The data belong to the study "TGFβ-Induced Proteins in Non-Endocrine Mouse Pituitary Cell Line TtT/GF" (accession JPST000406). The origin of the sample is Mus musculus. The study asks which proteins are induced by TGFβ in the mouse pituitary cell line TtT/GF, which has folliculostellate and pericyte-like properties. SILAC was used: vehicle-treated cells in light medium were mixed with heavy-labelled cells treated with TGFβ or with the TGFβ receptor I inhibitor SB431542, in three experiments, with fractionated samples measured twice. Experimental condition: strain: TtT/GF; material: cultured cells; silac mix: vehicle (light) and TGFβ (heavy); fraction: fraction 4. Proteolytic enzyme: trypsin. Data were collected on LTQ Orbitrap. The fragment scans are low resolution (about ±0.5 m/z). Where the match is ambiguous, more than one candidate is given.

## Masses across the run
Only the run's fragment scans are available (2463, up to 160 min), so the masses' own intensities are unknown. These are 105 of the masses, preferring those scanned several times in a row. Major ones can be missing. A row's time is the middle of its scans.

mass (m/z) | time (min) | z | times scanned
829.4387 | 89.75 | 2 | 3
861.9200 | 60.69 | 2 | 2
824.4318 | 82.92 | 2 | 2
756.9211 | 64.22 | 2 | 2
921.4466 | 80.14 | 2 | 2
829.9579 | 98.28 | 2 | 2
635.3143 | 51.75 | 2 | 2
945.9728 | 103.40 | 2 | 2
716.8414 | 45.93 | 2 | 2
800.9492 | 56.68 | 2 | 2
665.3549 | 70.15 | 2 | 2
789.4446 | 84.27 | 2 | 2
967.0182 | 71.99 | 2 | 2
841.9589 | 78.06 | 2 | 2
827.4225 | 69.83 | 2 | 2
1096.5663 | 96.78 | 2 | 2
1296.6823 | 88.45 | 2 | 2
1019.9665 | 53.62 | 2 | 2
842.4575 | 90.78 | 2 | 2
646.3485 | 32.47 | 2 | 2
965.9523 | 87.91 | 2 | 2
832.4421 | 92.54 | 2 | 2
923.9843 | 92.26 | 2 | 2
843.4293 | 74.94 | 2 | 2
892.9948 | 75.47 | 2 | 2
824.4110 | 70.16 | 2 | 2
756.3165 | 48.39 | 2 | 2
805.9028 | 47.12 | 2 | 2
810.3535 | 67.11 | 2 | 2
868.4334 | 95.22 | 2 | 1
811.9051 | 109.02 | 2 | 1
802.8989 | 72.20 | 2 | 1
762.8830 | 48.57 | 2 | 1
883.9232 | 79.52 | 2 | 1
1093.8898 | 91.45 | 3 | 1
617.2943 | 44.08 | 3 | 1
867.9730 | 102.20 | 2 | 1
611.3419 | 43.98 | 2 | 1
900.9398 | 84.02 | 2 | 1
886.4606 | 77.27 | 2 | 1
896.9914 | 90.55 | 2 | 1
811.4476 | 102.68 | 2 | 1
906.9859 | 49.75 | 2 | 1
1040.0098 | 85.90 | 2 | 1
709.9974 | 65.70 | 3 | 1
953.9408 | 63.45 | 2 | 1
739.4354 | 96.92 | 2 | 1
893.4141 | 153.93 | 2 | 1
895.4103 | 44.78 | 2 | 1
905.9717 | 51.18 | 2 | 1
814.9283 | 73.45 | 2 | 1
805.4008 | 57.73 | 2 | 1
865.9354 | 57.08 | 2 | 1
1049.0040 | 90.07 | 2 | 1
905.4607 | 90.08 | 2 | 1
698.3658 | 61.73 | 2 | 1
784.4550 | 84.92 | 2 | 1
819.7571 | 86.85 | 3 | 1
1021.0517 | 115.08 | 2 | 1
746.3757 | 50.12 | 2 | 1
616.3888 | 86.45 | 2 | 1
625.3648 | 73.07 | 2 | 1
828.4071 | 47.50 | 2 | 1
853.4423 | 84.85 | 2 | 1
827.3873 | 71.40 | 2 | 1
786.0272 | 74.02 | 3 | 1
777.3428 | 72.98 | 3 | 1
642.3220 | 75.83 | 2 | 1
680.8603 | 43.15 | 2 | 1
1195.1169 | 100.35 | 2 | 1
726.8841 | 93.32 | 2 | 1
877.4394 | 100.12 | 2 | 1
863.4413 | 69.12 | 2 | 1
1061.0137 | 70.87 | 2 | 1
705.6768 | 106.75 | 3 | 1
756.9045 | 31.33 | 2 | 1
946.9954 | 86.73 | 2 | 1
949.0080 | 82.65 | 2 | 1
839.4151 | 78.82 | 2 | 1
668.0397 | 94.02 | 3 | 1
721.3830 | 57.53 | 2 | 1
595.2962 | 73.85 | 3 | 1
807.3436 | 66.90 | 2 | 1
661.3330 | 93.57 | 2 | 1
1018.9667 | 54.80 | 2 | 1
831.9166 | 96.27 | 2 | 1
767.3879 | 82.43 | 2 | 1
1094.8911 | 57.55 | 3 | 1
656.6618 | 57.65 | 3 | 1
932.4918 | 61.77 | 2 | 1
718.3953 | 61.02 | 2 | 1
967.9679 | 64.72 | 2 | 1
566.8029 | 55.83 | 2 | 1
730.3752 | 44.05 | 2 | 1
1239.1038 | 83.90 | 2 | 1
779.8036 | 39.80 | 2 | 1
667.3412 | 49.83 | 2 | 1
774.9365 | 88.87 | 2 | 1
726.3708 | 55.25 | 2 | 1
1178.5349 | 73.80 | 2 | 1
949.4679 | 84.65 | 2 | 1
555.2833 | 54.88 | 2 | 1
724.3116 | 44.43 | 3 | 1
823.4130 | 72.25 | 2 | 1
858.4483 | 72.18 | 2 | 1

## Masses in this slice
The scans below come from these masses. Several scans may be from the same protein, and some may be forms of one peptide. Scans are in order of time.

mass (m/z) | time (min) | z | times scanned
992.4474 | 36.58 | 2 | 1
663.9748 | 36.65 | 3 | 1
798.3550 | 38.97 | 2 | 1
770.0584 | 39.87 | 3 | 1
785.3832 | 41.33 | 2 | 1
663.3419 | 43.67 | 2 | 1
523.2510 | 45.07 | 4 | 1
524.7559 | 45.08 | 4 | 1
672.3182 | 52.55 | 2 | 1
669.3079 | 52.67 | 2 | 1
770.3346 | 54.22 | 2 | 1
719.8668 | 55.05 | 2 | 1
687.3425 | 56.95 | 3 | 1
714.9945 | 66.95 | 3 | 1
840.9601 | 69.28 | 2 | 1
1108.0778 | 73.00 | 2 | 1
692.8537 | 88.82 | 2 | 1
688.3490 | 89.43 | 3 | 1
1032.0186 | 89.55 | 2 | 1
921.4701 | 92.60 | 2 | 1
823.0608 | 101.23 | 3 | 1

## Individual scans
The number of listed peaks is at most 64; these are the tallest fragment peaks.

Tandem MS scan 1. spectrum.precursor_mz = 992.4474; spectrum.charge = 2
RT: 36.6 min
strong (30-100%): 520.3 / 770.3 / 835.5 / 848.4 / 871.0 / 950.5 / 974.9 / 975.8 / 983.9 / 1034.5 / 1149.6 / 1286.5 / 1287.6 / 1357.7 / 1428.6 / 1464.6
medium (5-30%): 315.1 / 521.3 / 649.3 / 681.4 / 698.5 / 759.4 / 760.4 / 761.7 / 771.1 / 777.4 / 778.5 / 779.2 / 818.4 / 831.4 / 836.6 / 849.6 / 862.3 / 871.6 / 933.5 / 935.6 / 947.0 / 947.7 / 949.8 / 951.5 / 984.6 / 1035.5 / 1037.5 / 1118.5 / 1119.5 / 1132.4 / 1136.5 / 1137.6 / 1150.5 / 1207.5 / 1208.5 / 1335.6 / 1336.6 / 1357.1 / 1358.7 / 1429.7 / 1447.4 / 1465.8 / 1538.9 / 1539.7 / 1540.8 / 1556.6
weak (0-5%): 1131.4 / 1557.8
Shortlist:
1) NEAIQAAHDSVAQEGQC[+57.0215]R, 99%
From: Ubiquitin carboxyl-terminal hydrolase isozyme L1 (Uchl1, Q9R0P9)
Peak identities: 1034.5: y9, 1286.5: y11, 983.9: prec-H2O^2+, 848.4: y7, 1149.6: y10, 1357.7: y12, 1428.6: y13, 835.5: b8 or y15^2+, 871.0: y16^2+, 950.5: b9, 520.3: y4, 1464.6: b14, 1287.6: y11 isotope, 1429.7: y13 isotope, 1136.5: b11, 1035.5: y9 isotope, 1207.5: b12, 1358.7: y12 isotope, 649.3: y5, 777.4: y6, 1150.5: y10 isotope, 1118.5: b11-H2O, 1335.6: b13, 1539.7: y14-NH3, 1556.6: y14, 1540.8: y14-NH3 isotope, 315.1: b3, 849.6: y7 isotope, 1037.5: b10, 933.5: b9-NH3, 951.5: b9 isotope, 1465.8: b14 isotope, 1208.5: b12 isotope, 818.4: b8-NH3, 1119.5: b11-H2O isotope, 935.6: y17^2+, 760.4: y6-NH3, 1538.9: y14-H2O, 698.5: b7, 681.4: b7-NH3, 1137.6: b11 isotope, 1336.6: b13 isotope, 759.4: y6-H2O, 521.3: y4 isotope, 1132.4: y10-NH3, 778.5: y6 isotope, 831.4: y7-NH3, 1557.8: y14 isotope, 1131.4: y10-H2O

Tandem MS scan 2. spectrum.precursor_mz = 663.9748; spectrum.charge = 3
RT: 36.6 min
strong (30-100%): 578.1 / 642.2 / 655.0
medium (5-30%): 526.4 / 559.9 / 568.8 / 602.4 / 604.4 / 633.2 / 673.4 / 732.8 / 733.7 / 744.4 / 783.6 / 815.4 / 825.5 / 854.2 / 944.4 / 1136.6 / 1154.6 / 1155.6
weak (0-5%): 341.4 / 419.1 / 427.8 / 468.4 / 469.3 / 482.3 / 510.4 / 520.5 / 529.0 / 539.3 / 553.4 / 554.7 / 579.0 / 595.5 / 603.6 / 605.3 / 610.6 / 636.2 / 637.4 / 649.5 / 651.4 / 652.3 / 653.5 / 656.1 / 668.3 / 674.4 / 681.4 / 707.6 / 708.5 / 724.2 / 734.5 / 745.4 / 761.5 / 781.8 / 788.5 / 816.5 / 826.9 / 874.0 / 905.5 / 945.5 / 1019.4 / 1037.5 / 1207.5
Compared with scan 1, the neutral mass is about 6.02 Da heavier. Shared peaks include scan 1's b10, b11 and b12. Shifted by that mass, divided by the ion's charge: that scan's y4 to 526.4, y5 to 655.0, y16^2+ to 874.0.
Shortlist:
1) NEAIQAAHDSVAQEGQC[+57.0215]R[+6.0201], 99%
From: Ubiquitin carboxyl-terminal hydrolase isozyme L1 (Uchl1, Q9R0P9)
Peak identities: 655.0: y5, 578.1: y10^2+, 732.8: b14^2+, 526.4: y4, 825.5: b16^2+, 604.4: b12^2+, 1136.6: b11, 568.8: b11^2+, 905.5: b17^2+, 874.0: y16^2+, 761.5: b15^2+, 1207.5: b12, 341.4: y2, 656.1: y5 isotope, 539.3: b5-NH3, 637.4: y5-H2O, 1037.5: b10

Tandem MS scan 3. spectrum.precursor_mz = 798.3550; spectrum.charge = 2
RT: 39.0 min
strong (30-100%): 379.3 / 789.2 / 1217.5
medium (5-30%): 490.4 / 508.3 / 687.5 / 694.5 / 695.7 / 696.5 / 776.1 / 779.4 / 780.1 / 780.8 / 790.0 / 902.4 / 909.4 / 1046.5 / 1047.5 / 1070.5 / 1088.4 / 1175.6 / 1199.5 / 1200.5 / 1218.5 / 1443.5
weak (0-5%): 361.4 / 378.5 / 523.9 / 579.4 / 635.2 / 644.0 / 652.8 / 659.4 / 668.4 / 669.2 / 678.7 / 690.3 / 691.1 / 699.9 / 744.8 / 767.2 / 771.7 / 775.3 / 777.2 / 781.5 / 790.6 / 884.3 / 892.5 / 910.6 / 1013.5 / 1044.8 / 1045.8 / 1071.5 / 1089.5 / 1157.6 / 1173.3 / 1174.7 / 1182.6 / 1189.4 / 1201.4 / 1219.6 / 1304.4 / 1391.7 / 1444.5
Shortlist:
1) GFSEEHNTWEPEK[+6.0201], 99%
From: Chromobox protein homolog 5 (Cbx5, Q61686)
Peak identities: 1217.5: b10, 789.2: prec-H2O^2+, 379.3: y3, 687.5: y11-H2O^2+ or b6, 1046.5: y8, 909.4: y7, 696.5: y11^2+, 1218.5: b10 isotope, 1088.4: b9, 1199.5: b10-H2O, 1175.6: y9, 1443.5: b12, 694.5: y5, 902.4: b8, 1070.5: b9-H2O, 1047.5: y8 isotope, 508.3: y4, 523.9: y8^2+, 1444.5: b12 isotope, 910.6: y7 isotope, 1089.5: b9 isotope, 1157.6: y9-H2O, 652.8: y10^2+, 892.5: y7-NH3, 1391.7: y11

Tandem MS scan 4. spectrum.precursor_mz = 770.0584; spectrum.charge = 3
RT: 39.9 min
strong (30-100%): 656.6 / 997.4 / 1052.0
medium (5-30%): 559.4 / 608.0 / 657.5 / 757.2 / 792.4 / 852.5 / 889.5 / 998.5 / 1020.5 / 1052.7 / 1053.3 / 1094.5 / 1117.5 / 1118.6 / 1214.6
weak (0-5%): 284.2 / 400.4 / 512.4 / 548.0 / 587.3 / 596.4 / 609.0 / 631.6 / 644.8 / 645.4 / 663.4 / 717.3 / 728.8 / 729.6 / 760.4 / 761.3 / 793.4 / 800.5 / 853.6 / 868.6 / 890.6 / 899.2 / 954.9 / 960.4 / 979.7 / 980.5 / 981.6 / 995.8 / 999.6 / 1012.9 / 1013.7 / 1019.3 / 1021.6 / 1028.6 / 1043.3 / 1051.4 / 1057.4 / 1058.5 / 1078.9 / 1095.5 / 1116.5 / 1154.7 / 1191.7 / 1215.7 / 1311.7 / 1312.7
Shortlist:
1) AK[+6.0201]PPPGGEQEPPPPAPQDVEMK[+6.0201], 99%
From: 26S proteasome non-ATPase regulatory subunit 3 (Psmd3, P14685)
Peak identities: 656.6: y12^2+, 997.4: b10, 1052.0: y20^2+, 608.0: y11^2+, 559.4: y10^2+, 1117.5: y10, 998.5: b10 isotope, 1020.5: y9, 1094.5: b11, 1214.6: y11, 1118.6: y10 isotope, 852.5: y7, 1021.6: y9 isotope, 596.4: b12^2+, 644.8: b13^2+, 899.2: b18^2+, 548.0: b11^2+, 1012.9: b20^2+, 980.5: b10-NH3, 728.8: b15^2+, 1095.5: b11 isotope, 1311.7: y12, 284.2: y2, 1215.7: y11 isotope, 1191.7: b12, 853.6: y7 isotope, 1312.7: y12 isotope, 981.6: b10-NH3 isotope

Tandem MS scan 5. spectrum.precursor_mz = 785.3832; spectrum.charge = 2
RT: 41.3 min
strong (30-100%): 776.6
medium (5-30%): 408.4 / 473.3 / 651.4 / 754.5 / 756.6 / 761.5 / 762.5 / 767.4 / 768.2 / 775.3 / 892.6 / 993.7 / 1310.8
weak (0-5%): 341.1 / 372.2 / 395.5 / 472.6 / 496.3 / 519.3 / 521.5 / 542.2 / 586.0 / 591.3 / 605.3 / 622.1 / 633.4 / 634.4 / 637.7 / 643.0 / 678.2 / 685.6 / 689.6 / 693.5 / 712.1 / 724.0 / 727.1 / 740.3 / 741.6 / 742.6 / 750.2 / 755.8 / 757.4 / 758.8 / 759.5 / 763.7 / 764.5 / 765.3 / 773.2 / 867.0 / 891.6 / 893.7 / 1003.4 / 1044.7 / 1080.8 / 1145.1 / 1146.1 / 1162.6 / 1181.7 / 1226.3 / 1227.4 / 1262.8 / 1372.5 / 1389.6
Shortlist:
1) QMETSTLQNEVQR[+6.0201], 99%
From: Thyroid hormone receptor interactor 11 (Trip11, B2RY51)
Peak identities: 776.6: prec-H2O^2+, 761.5: y6-H2O, 651.4: y5, 892.6: y7, 473.3: b4-NH3, 1310.8: y11, 408.4: y3, 993.7: y8, 1080.8: y9, 1181.7: y10, 372.2: b3-NH3, 634.4: y5-NH3, 893.7: y7 isotope, 1162.6: b10, 633.4: y5-H2O

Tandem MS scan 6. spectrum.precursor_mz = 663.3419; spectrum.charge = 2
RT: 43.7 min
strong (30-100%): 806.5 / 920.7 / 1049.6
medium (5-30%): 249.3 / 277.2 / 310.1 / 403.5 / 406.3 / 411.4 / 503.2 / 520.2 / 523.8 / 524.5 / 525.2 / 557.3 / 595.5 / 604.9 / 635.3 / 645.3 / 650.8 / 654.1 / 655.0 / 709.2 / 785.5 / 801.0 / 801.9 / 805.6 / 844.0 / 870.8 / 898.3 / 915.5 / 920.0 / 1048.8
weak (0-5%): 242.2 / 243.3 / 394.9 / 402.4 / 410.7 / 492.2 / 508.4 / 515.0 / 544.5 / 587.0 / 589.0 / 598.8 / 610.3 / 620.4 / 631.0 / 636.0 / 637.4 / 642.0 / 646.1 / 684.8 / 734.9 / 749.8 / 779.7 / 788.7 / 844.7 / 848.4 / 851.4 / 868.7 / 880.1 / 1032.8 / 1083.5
Shortlist:
1) YLENPNALTER[+6.0201], 99%
From: KN motif and ankyrin repeat domain-containing protein 2 (Kank2, Q8BX02)
Peak identities: 806.5: y7, 1049.6: y9, 920.7: y8, 520.2: b4, 277.2: b2, 249.3: a2, 785.5: b7-NH3, 411.4: y3, 524.5: y4, 406.3: b3, 915.5: b8, 503.2: b4-NH3, 310.1: y2, 595.5: y5, 492.2: a4

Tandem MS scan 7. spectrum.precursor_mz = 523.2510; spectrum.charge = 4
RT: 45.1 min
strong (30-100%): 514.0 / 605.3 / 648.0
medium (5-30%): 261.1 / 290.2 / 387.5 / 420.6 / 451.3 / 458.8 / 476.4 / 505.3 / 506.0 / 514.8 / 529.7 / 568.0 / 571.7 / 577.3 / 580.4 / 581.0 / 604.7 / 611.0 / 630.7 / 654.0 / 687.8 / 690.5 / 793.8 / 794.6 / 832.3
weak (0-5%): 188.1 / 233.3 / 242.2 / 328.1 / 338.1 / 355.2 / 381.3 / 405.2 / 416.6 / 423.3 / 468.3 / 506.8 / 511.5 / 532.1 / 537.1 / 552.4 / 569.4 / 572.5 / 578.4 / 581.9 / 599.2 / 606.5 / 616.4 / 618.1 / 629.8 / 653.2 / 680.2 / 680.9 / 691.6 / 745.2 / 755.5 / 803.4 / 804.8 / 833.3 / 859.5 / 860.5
Shortlist:
1) MEEDPDDVPHGHITSLAVK, 99%
From: N-alpha-acetyltransferase 10 (Naa10, Q9QY36) (or a close relative)
Peak identities: 529.7: y15^3+, 580.4: y11^2+, 793.8: y15^2+, 420.6: y12^3+, 505.3: b4, 568.0: y16^3+, 611.0: y17^3+, 387.5: y11^3+, 832.3: b7, 261.1: b2, 532.1: y10^2+, 833.3: b7 isotope

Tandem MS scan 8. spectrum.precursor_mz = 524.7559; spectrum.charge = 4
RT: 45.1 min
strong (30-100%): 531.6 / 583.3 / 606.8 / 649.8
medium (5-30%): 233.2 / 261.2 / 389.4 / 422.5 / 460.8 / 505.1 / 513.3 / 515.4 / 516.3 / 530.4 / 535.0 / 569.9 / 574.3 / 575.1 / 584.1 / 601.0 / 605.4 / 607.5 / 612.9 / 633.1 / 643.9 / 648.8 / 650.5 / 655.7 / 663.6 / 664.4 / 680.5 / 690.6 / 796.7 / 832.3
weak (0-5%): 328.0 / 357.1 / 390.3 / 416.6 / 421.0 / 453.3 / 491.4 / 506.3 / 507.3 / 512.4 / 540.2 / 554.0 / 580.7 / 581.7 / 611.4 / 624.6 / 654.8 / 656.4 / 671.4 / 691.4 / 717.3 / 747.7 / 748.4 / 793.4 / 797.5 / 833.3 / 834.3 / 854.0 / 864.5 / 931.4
Compared with scan 7, the neutral mass is about 6.02 Da heavier. Shared peaks include scan 7's b2, b4 and b7. Shifted by that mass, divided by the ion's charge: scan 7's y10^2+ to 535.0, y11^3+ to 389.4, y12^3+ to 422.5, y15^2+ to 796.7, y15^3+ to 531.6.
Shortlist:
1) MEEDPDDVPHGHITSLAVK[+6.0201], 99%
From: N-alpha-acetyltransferase 10 (Naa10, Q9QY36) (or a close relative)
Peak identities: 606.8: y17-H2O^3+, 649.8: y18-H2O^3+, 531.6: y15^3+, 583.3: b10^2+ or y11^2+, 796.7: y15^2+, 569.9: y16^3+, 422.5: y12^3+, 389.4: y11^3+, 612.9: y17^3+, 832.3: b7, 633.1: y12^2+, 261.2: b2, 460.8: y13^3+, 690.6: y13^2+, 505.1: b4, 680.5: b12^2+, 648.8: b18^3+, 233.2: a2, 535.0: y10^2+, 833.3: b7 isotope, 854.0: y16^2+, 717.3: b6

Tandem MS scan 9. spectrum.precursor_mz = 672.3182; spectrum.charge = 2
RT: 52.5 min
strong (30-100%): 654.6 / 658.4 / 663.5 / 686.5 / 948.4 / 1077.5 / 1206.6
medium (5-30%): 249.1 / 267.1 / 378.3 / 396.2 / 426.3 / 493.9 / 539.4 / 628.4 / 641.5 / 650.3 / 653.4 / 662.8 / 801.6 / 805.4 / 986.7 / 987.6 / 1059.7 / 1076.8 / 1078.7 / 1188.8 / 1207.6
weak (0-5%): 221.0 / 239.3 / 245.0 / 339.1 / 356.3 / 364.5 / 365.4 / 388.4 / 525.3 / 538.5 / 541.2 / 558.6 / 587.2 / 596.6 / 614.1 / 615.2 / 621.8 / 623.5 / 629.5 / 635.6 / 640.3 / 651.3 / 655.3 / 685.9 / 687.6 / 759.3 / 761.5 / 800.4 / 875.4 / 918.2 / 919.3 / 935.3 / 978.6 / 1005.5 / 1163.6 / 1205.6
Shortlist:
1) HEEFDFISGTR[+6.0201], 99%
From: Bifunctional 3'-phosphoadenosine 5'-phosphosulfate synthase 2 (Papss2, O88428)
Peak identities: 1077.5: y9, 663.5: prec-H2O^2+, 948.4: y8, 686.5: y6, 1206.6: y10, 658.4: b5, 378.3: b3-H2O, 267.1: b2, 1078.7: y9 isotope, 249.1: b2-H2O, 801.6: y7, 426.3: y4, 1059.7: y9-H2O, 805.4: b6, 1188.8: y10-H2O, 1207.6: y10 isotope, 396.2: b3, 339.1: y3, 239.3: a2, 640.3: b5-H2O, 1163.6: b10, 1005.5: b8, 525.3: b4-H2O, 687.6: y6 isotope

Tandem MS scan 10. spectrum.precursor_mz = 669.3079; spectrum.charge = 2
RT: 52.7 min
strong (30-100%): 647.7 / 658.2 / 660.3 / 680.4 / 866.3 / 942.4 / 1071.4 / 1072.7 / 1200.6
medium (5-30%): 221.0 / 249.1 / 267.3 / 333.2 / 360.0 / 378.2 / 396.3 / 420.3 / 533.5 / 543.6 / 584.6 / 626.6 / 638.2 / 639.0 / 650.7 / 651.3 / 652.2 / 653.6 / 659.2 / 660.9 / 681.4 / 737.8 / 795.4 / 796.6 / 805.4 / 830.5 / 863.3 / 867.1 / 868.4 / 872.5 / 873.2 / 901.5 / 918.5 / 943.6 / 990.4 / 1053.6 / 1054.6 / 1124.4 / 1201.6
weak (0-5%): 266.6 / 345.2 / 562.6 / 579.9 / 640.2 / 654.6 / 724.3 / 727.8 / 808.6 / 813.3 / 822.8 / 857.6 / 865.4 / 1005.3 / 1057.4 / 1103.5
Against scan 9, this peptide measures about 6.02 Da lighter. Recurring here: that scan's b3, b5, b6 and b8. Shifted by that mass: that scan's y3 to 333.2, y4 to 420.3, y6 to 680.4, y7 to 795.4, y8 to 942.4.
Shortlist:
1) HEEFDFISGTR, 99%
From: Bifunctional 3'-phosphoadenosine 5'-phosphosulfate synthase 2 (Papss2, O88428)
Peak identities: 1071.4: y9, 660.3: prec-H2O^2+, 680.4: y6, 1200.6: y10, 658.2: b5, 942.4: y8, 1201.6: y10 isotope, 267.3: b2 or y5^2+, 378.2: b3-H2O, 1053.6: y9-H2O, 420.3: y4, 681.4: y6 isotope, 249.1: b2-H2O, 533.5: y5, 943.6: y8 isotope, 795.4: y7, 918.5: b7, 659.2: b5 isotope, 333.2: y3, 396.3: b3, 796.6: y7 isotope, 805.4: b6, 1005.3: b8

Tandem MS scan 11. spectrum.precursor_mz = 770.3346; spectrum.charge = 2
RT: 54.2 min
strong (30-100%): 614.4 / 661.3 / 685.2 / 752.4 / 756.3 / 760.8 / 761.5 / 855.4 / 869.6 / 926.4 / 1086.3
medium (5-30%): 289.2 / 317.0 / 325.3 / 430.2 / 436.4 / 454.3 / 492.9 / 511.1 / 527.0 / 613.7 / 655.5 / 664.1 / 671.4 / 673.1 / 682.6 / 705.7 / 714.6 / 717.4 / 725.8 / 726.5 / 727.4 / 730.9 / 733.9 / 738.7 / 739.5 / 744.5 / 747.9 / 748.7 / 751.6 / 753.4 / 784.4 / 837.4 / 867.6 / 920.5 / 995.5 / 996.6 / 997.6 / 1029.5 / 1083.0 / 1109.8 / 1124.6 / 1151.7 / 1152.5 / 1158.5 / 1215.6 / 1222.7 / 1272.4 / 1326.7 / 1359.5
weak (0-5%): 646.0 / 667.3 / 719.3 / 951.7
Shortlist:
1) AFYEC[+57.0215]LAAC[+57.0215]EGSR[+6.0201], 99%
From: Cartilage-associated protein (Crtap, Q9CYD3)
Peak identities: 685.2: y6, 756.3: y7, 614.4: y5, 926.4: b8, 761.5: prec-H2O^2+, 855.4: b7, 661.3: y11^2+, 869.6: y8, 1086.3: b9, 1029.5: y9, 454.3: y4, 1158.5: y10, 784.4: b6, 1215.6: b10, 1359.5: b12, 1272.4: b11, 325.3: y3, 511.1: b4, 837.4: b7-H2O, 725.8: y12-H2O^2+, 671.4: b5, 667.3: y6-H2O

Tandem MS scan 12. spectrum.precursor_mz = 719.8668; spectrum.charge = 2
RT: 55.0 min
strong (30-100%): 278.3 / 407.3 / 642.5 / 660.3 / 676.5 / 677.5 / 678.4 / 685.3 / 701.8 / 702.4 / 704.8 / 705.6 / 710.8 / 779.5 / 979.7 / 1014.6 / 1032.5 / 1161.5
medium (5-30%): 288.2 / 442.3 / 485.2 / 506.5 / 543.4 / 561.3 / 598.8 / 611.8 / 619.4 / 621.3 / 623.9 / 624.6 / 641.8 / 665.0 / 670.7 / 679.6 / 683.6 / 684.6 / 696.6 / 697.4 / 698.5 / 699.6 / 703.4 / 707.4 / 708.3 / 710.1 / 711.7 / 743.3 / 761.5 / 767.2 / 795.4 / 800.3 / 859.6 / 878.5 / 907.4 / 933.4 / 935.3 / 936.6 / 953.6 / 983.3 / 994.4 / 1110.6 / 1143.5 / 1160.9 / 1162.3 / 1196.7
Shortlist:
1) GGTLMTVTGDVEPR[+6.0201], 99%
From: Cleavage stimulation factor subunit 2 (Cstf2, Q8BIQ5)
Peak identities: 710.8: prec-H2O^2+, 779.5: y7, 678.4: y6, 1161.5: b12, 979.7: y9, 278.3: y2, 1032.5: b11, 660.3: b7, 407.3: y3, 1014.6: b11-H2O, 743.3: b8-H2O, 1143.5: b12-H2O, 878.5: y8, 761.5: b8, 621.3: y5, 1110.6: y10, 442.3: b5-H2O, 506.5: y4, 800.3: b9-H2O, 561.3: b6, 1162.3: b12 isotope, 543.4: b6-H2O, 933.4: b10

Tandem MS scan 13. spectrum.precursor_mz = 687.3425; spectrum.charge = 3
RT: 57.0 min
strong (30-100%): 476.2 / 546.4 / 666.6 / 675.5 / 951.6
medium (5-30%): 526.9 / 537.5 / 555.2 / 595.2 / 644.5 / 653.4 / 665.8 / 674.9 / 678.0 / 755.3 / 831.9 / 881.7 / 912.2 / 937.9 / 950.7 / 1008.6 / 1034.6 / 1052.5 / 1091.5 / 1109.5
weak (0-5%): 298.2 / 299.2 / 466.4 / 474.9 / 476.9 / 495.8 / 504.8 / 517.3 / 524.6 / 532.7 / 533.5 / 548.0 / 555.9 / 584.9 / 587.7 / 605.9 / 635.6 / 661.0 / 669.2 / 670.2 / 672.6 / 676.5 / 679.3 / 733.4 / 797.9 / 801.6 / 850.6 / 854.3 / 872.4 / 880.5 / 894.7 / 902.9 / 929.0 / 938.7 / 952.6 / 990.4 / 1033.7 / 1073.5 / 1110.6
Shortlist:
1) NALVSHLDGTTPVC[+57.0215]EDIGR[+6.0201], 99%
From: Cytochrome b-c1 complex subunit 1, mitochondrial (Uqcrc1, Q9CZ13)
Peak identities: 476.2: y8^2+, 951.6: y8, 546.4: b11-H2O^2+, 1109.5: b11, 526.9: y9^2+, 937.9: y17^2+, 755.3: y6, 881.7: y16^2+, 555.2: b11^2+ or y15^3+, 644.5: b13-H2O^2+, 1091.5: b11-H2O, 912.2: b17^2+, 1052.5: y9, 1008.6: b10, 831.9: y15^2+, 653.4: b13^2+, 595.2: y5, 952.6: y8 isotope, 504.8: b10^2+, 733.4: b14^2+, 850.6: b8, 797.9: b15^2+, 854.3: y7, 466.4: y4, 1110.6: b11 isotope, 605.9: y11^2+

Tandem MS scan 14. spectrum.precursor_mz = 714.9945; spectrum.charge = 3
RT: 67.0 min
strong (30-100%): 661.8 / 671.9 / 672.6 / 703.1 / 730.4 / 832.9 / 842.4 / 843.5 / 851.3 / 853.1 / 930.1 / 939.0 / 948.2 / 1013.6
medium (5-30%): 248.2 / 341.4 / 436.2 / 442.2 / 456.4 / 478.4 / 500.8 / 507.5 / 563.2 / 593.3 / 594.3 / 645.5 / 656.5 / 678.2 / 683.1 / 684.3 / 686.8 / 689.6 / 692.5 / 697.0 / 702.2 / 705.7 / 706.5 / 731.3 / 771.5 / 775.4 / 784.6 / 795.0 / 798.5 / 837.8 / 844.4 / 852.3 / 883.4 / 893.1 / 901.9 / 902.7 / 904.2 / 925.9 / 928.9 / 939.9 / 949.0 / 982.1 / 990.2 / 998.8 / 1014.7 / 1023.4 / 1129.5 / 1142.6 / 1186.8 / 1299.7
Shortlist:
1) HEPLVLFC[+57.0215]ESC[+57.0215]DTLTC[+57.0215]R[+6.0201], 99%
From: Transcription intermediary factor 1-beta (Trim28, Q62318)
Peak identities: 851.3: b14^2+, 842.4: b14-H2O^2+, 939.0: y15^2+, 442.2: y3, 901.9: b15^2+, 795.0: b13^2+, 982.1: b16^2+, 784.6: y12^2+, 893.1: b15-H2O^2+, 341.4: y2, 686.8: b11^2+, 656.5: y5, 771.5: y6, 563.2: b9^2+

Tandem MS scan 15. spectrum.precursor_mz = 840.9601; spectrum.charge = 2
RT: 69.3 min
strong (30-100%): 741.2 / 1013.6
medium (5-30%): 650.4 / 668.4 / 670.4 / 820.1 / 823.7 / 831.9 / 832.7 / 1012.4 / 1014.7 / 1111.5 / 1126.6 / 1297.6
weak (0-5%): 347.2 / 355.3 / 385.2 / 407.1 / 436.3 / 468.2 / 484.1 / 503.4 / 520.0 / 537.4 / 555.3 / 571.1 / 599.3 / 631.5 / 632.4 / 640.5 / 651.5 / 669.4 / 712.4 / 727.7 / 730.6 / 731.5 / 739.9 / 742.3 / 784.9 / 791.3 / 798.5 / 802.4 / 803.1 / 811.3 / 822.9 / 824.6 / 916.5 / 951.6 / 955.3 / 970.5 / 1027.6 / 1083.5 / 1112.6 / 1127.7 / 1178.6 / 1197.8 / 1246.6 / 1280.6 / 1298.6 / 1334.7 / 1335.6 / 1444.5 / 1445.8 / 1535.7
Shortlist:
1) LSPGEALPSVVQGVAEK, 99%
From: Tensin-2 (Tns2, Q8CGB6)
Peak identities: 741.2: y15^2+, 1013.6: y10, 1014.7: y10 isotope, 668.4: b7, 650.4: b7-H2O, 831.9: prec-H2O^2+, 1126.6: y11, 669.4: b7 isotope, 1197.8: y12, 1127.7: y11 isotope, 1334.7: b14, 730.6: y7, 347.2: y3, 599.3: y12^2+, 651.5: b7-H2O isotope, 640.5: a7, 555.3: b6, 1335.6: b14 isotope, 1178.6: b12, 731.5: y7 isotope, 355.3: b4, 951.6: b10

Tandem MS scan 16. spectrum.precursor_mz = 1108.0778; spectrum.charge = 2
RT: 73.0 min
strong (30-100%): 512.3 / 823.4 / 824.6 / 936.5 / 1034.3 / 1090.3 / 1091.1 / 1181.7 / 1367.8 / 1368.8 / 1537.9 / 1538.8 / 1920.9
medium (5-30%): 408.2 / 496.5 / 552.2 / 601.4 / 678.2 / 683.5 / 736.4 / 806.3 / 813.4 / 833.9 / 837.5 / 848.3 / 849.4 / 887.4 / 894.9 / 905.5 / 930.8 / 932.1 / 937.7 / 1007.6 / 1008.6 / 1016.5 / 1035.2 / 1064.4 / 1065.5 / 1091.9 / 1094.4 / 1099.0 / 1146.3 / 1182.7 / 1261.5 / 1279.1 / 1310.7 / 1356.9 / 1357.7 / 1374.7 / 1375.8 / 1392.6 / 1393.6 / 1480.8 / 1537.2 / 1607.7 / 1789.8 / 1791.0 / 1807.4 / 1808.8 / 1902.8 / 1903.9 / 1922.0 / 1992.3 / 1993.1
Shortlist:
1) VFSSEQGLGESSALSQSIIAAK[+6.0201], 99%
From: YLP motif-containing protein 1 (Ylpm1, Q9R0I7)
Peak identities: 1367.8: y14, 1181.7: y12, 823.4: y8, 936.5: y9, 1537.9: y16, 1920.9: b19, 824.6: y8 isotope, 1368.8: y14 isotope, 1538.8: y16 isotope, 1034.3: b10, 1007.6: y10, 1374.7: b14-H2O, 1310.7: y13, 408.2: y4, 1099.0: prec-H2O^2+, 1922.0: b19 isotope, 1016.5: b10-H2O, 1392.6: b14, 1480.8: y15, 1393.6: b14 isotope, 1261.5: b13-H2O, 736.4: y7, 1789.8: b18-H2O, 887.4: b9-H2O, 1182.7: y12 isotope, 1035.2: b10 isotope, 1375.8: b14-H2O isotope, 678.2: b6, 937.7: y9 isotope, 848.3: b8, 1008.6: y10 isotope, 1791.0: b18-H2O isotope, 1607.7: b16, 905.5: b9

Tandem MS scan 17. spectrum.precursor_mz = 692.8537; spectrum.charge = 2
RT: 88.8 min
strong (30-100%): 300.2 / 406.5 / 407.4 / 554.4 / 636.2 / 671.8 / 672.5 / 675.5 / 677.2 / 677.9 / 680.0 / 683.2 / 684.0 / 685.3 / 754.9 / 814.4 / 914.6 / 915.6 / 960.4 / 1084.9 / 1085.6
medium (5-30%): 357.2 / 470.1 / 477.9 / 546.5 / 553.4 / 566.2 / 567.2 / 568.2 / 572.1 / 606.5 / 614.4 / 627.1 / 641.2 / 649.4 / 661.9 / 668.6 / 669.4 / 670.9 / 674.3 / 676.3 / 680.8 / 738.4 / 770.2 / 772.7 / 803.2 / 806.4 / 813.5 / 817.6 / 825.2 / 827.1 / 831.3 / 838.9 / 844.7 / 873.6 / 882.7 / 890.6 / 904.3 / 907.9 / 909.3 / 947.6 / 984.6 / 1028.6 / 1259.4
Shortlist:
1) LWGLTEMFPER[+6.0201], 99%
From: Mitochondrial import receptor subunit TOM22 homolog (Tomm22, Q9CPQ3)
Peak identities: 1085.6: y9, 915.6: y7, 407.4: y3, 685.3: y5, 960.4: b8-H2O, 554.4: y4, 300.2: b2, 814.4: y6, 636.2: y10^2+, 813.5: b7-H2O, 831.3: b7, 553.4: b5-H2O, 470.1: b4, 357.2: b3, 1028.6: y8

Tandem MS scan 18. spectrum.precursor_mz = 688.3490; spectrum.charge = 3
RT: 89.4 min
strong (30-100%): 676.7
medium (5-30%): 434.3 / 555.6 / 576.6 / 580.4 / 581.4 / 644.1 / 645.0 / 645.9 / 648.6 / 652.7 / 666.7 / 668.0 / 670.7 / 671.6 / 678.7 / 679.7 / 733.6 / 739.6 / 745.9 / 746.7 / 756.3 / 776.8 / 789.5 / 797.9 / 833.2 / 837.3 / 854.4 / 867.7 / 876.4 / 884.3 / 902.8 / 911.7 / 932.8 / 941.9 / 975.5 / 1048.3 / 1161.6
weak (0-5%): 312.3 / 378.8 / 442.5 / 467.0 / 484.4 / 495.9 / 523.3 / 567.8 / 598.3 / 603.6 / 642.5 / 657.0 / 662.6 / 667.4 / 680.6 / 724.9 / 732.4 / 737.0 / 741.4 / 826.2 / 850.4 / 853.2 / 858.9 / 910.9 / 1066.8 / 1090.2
Shortlist:
1) EILLEMIHSIQNSQDMR[+6.0201], 99%
From: BAG family molecular chaperone regulator 2 (Bag2, Q91YN9)
Peak identities: 733.6: y12^2+, 797.9: y13^2+, 555.6: y4, 756.3: y6, 867.7: b15-H2O^2+, 884.3: y7, 668.0: y11^2+, 941.9: b16^2+, 876.4: b15^2+, 854.4: y14^2+, 598.3: b5, 312.3: y2

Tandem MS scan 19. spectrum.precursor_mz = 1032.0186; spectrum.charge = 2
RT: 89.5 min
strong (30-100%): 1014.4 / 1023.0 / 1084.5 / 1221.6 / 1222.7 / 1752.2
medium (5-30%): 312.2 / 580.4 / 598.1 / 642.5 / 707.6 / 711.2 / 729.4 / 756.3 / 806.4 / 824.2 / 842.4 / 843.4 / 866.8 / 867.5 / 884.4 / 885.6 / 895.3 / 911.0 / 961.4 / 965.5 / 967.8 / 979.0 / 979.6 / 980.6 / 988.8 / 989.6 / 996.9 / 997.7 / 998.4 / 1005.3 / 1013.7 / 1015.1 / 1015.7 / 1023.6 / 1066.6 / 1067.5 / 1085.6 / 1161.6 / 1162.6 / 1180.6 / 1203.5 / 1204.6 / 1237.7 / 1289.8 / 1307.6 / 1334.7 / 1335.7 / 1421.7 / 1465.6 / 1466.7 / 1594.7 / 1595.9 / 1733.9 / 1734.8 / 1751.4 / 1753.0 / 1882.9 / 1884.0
The same neutral mass as scan 18, in a different charge state and at about the same time. Recurring here: scan 18's b5, y2, y6 and y7.
Shortlist:
1) EILLEMIHSIQNSQDMR[+6.0201], 99%
From: BAG family molecular chaperone regulator 2 (Bag2, Q91YN9)
Peak identities: 1221.6: y10, 1084.5: y9, 1023.0: prec-H2O^2+, 1752.2: b15, 1222.7: y10 isotope, 1334.7: y11, 884.4: y7, 979.6: b8, 312.2: y2, 1085.6: y9 isotope, 756.3: y6, 1733.9: b15-H2O, 997.7: y8, 729.4: b6, 1465.6: y12, 1753.0: b15 isotope, 1161.6: b10-H2O, 867.5: y7-NH3 or b15-H2O^2+, 1066.6: b9, 980.6: b8 isotope, 842.4: b7, 1466.7: y12 isotope, 1335.7: y11 isotope, 1307.6: b11, 1067.5: b9 isotope, 961.4: b8-H2O, 911.0: y15^2+, 1421.7: b12, 711.2: b6-H2O, 1594.7: y13, 1203.5: y10-H2O, 885.6: y7 isotope, 598.1: b5, 967.8: y16^2+, 580.4: b5-H2O, 1289.8: b11-H2O, 1162.6: b10-H2O isotope, 1882.9: b16, 1595.9: y13 isotope, 843.4: b7 isotope, 1884.0: b16 isotope

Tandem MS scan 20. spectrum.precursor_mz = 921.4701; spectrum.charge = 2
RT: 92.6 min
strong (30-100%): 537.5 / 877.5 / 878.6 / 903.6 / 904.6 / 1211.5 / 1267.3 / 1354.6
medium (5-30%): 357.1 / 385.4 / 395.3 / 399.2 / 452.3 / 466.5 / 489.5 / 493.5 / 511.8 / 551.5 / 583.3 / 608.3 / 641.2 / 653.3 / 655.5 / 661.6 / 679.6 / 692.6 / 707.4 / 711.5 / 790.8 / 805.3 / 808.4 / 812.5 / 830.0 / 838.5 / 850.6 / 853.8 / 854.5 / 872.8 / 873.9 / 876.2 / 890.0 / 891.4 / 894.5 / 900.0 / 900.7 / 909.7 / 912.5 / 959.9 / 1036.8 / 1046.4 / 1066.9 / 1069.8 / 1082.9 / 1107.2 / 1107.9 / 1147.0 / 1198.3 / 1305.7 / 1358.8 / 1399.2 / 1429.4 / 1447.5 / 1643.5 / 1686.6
Shortlist:
1) LTSSVSC[+57.0215]ALDEAAAALTR[+6.0201], 99%
From: Ankyrin repeat domain-containing protein 17 (Ankrd17, Q99NH0)
Peak identities: 1354.6: y13, 537.5: y5, 1267.3: y12, 466.5: y4, 912.5: prec-H2O^2+, 1447.5: b15, 1305.7: b13, 608.3: y6, 707.4: a7, 808.4: y8, 395.3: y3, 679.6: y7

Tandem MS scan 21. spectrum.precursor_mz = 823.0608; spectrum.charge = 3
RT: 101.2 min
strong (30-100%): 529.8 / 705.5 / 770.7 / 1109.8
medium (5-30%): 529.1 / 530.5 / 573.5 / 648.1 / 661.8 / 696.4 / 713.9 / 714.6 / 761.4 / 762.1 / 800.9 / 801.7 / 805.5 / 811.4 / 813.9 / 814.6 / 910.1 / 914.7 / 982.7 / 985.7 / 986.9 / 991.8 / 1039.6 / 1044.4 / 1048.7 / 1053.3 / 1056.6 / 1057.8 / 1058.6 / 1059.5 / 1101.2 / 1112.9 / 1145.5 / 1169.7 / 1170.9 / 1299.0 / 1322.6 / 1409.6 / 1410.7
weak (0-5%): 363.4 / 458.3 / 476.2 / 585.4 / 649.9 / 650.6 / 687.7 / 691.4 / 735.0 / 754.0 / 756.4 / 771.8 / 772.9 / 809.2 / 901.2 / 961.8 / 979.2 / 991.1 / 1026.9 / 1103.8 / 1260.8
Shortlist:
1) DQELYFFHELSPGSC[+57.0215]FFLPK[+6.0201], 90%
From: Threonine--tRNA ligase 1, cytoplasmic (Tars1, Q9D0R2)
Peak identities: 1109.8: b18^2+, 529.8: y9^2+, 705.5: b11^2+, 1409.6: b11, 1058.6: y9, 991.8: y16^2+, 573.5: y10^2+, 1053.3: b17^2+, 910.1: y15^2+, 1145.5: y10, 1112.9: y18^2+, 1059.5: y9 isotope, 1410.7: b11 isotope, 1322.6: b10, 661.8: b10^2+, 363.4: y3

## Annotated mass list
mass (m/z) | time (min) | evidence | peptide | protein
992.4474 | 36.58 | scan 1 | NEAIQAAHDSVAQEGQC[+57.0215]R | Uchl1
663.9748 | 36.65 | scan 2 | NEAIQAAHDSVAQEGQC[+57.0215]R[+6.0201] | Uchl1
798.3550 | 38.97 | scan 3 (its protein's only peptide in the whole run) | GFSEEHNTWEPEK[+6.0201] | Cbx5 (rests on one peptide)
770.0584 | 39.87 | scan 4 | AK[+6.0201]PPPGGEQEPPPPAPQDVEMK[+6.0201] | Psmd3
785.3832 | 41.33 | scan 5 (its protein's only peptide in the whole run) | QMETSTLQNEVQR[+6.0201] | Trip11 (rests on one peptide)
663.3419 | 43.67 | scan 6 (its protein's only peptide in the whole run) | YLENPNALTER[+6.0201] | Kank2 (rests on one peptide)
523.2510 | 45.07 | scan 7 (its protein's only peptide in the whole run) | MEEDPDDVPHGHITSLAVK | Naa10 (or a close relative) (rests on one peptide)
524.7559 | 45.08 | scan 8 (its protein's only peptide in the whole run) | MEEDPDDVPHGHITSLAVK[+6.0201] | Naa10 (or a close relative) (rests on one peptide)
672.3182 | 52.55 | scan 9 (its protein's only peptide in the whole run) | HEEFDFISGTR[+6.0201] | Papss2 (rests on one peptide)
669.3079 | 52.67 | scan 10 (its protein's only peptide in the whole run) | HEEFDFISGTR | Papss2 (rests on one peptide)
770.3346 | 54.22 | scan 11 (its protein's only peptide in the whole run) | AFYEC[+57.0215]LAAC[+57.0215]EGSR[+6.0201] | Crtap (rests on one peptide)
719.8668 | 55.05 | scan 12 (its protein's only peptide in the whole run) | GGTLMTVTGDVEPR[+6.0201] | Cstf2 (rests on one peptide)
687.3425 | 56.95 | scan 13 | NALVSHLDGTTPVC[+57.0215]EDIGR[+6.0201] | Uqcrc1
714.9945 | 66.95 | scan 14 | HEPLVLFC[+57.0215]ESC[+57.0215]DTLTC[+57.0215]R[+6.0201] | Trim28
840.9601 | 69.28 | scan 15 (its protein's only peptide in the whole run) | LSPGEALPSVVQGVAEK | Tns2 (rests on one peptide)
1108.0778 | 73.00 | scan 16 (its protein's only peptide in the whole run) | VFSSEQGLGESSALSQSIIAAK[+6.0201] | Ylpm1 (rests on one peptide)
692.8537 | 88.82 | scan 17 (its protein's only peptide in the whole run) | LWGLTEMFPER[+6.0201] | Tomm22 (rests on one peptide)
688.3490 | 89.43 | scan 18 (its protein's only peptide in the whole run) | EILLEMIHSIQNSQDMR[+6.0201] | Bag2 (rests on one peptide)
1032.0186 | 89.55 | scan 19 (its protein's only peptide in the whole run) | EILLEMIHSIQNSQDMR[+6.0201] | Bag2 (rests on one peptide)
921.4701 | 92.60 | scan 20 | LTSSVSC[+57.0215]ALDEAAAALTR[+6.0201] | Ankrd17
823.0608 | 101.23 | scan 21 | DQELYFFHELSPGSC[+57.0215]FFLPK[+6.0201] | Tars1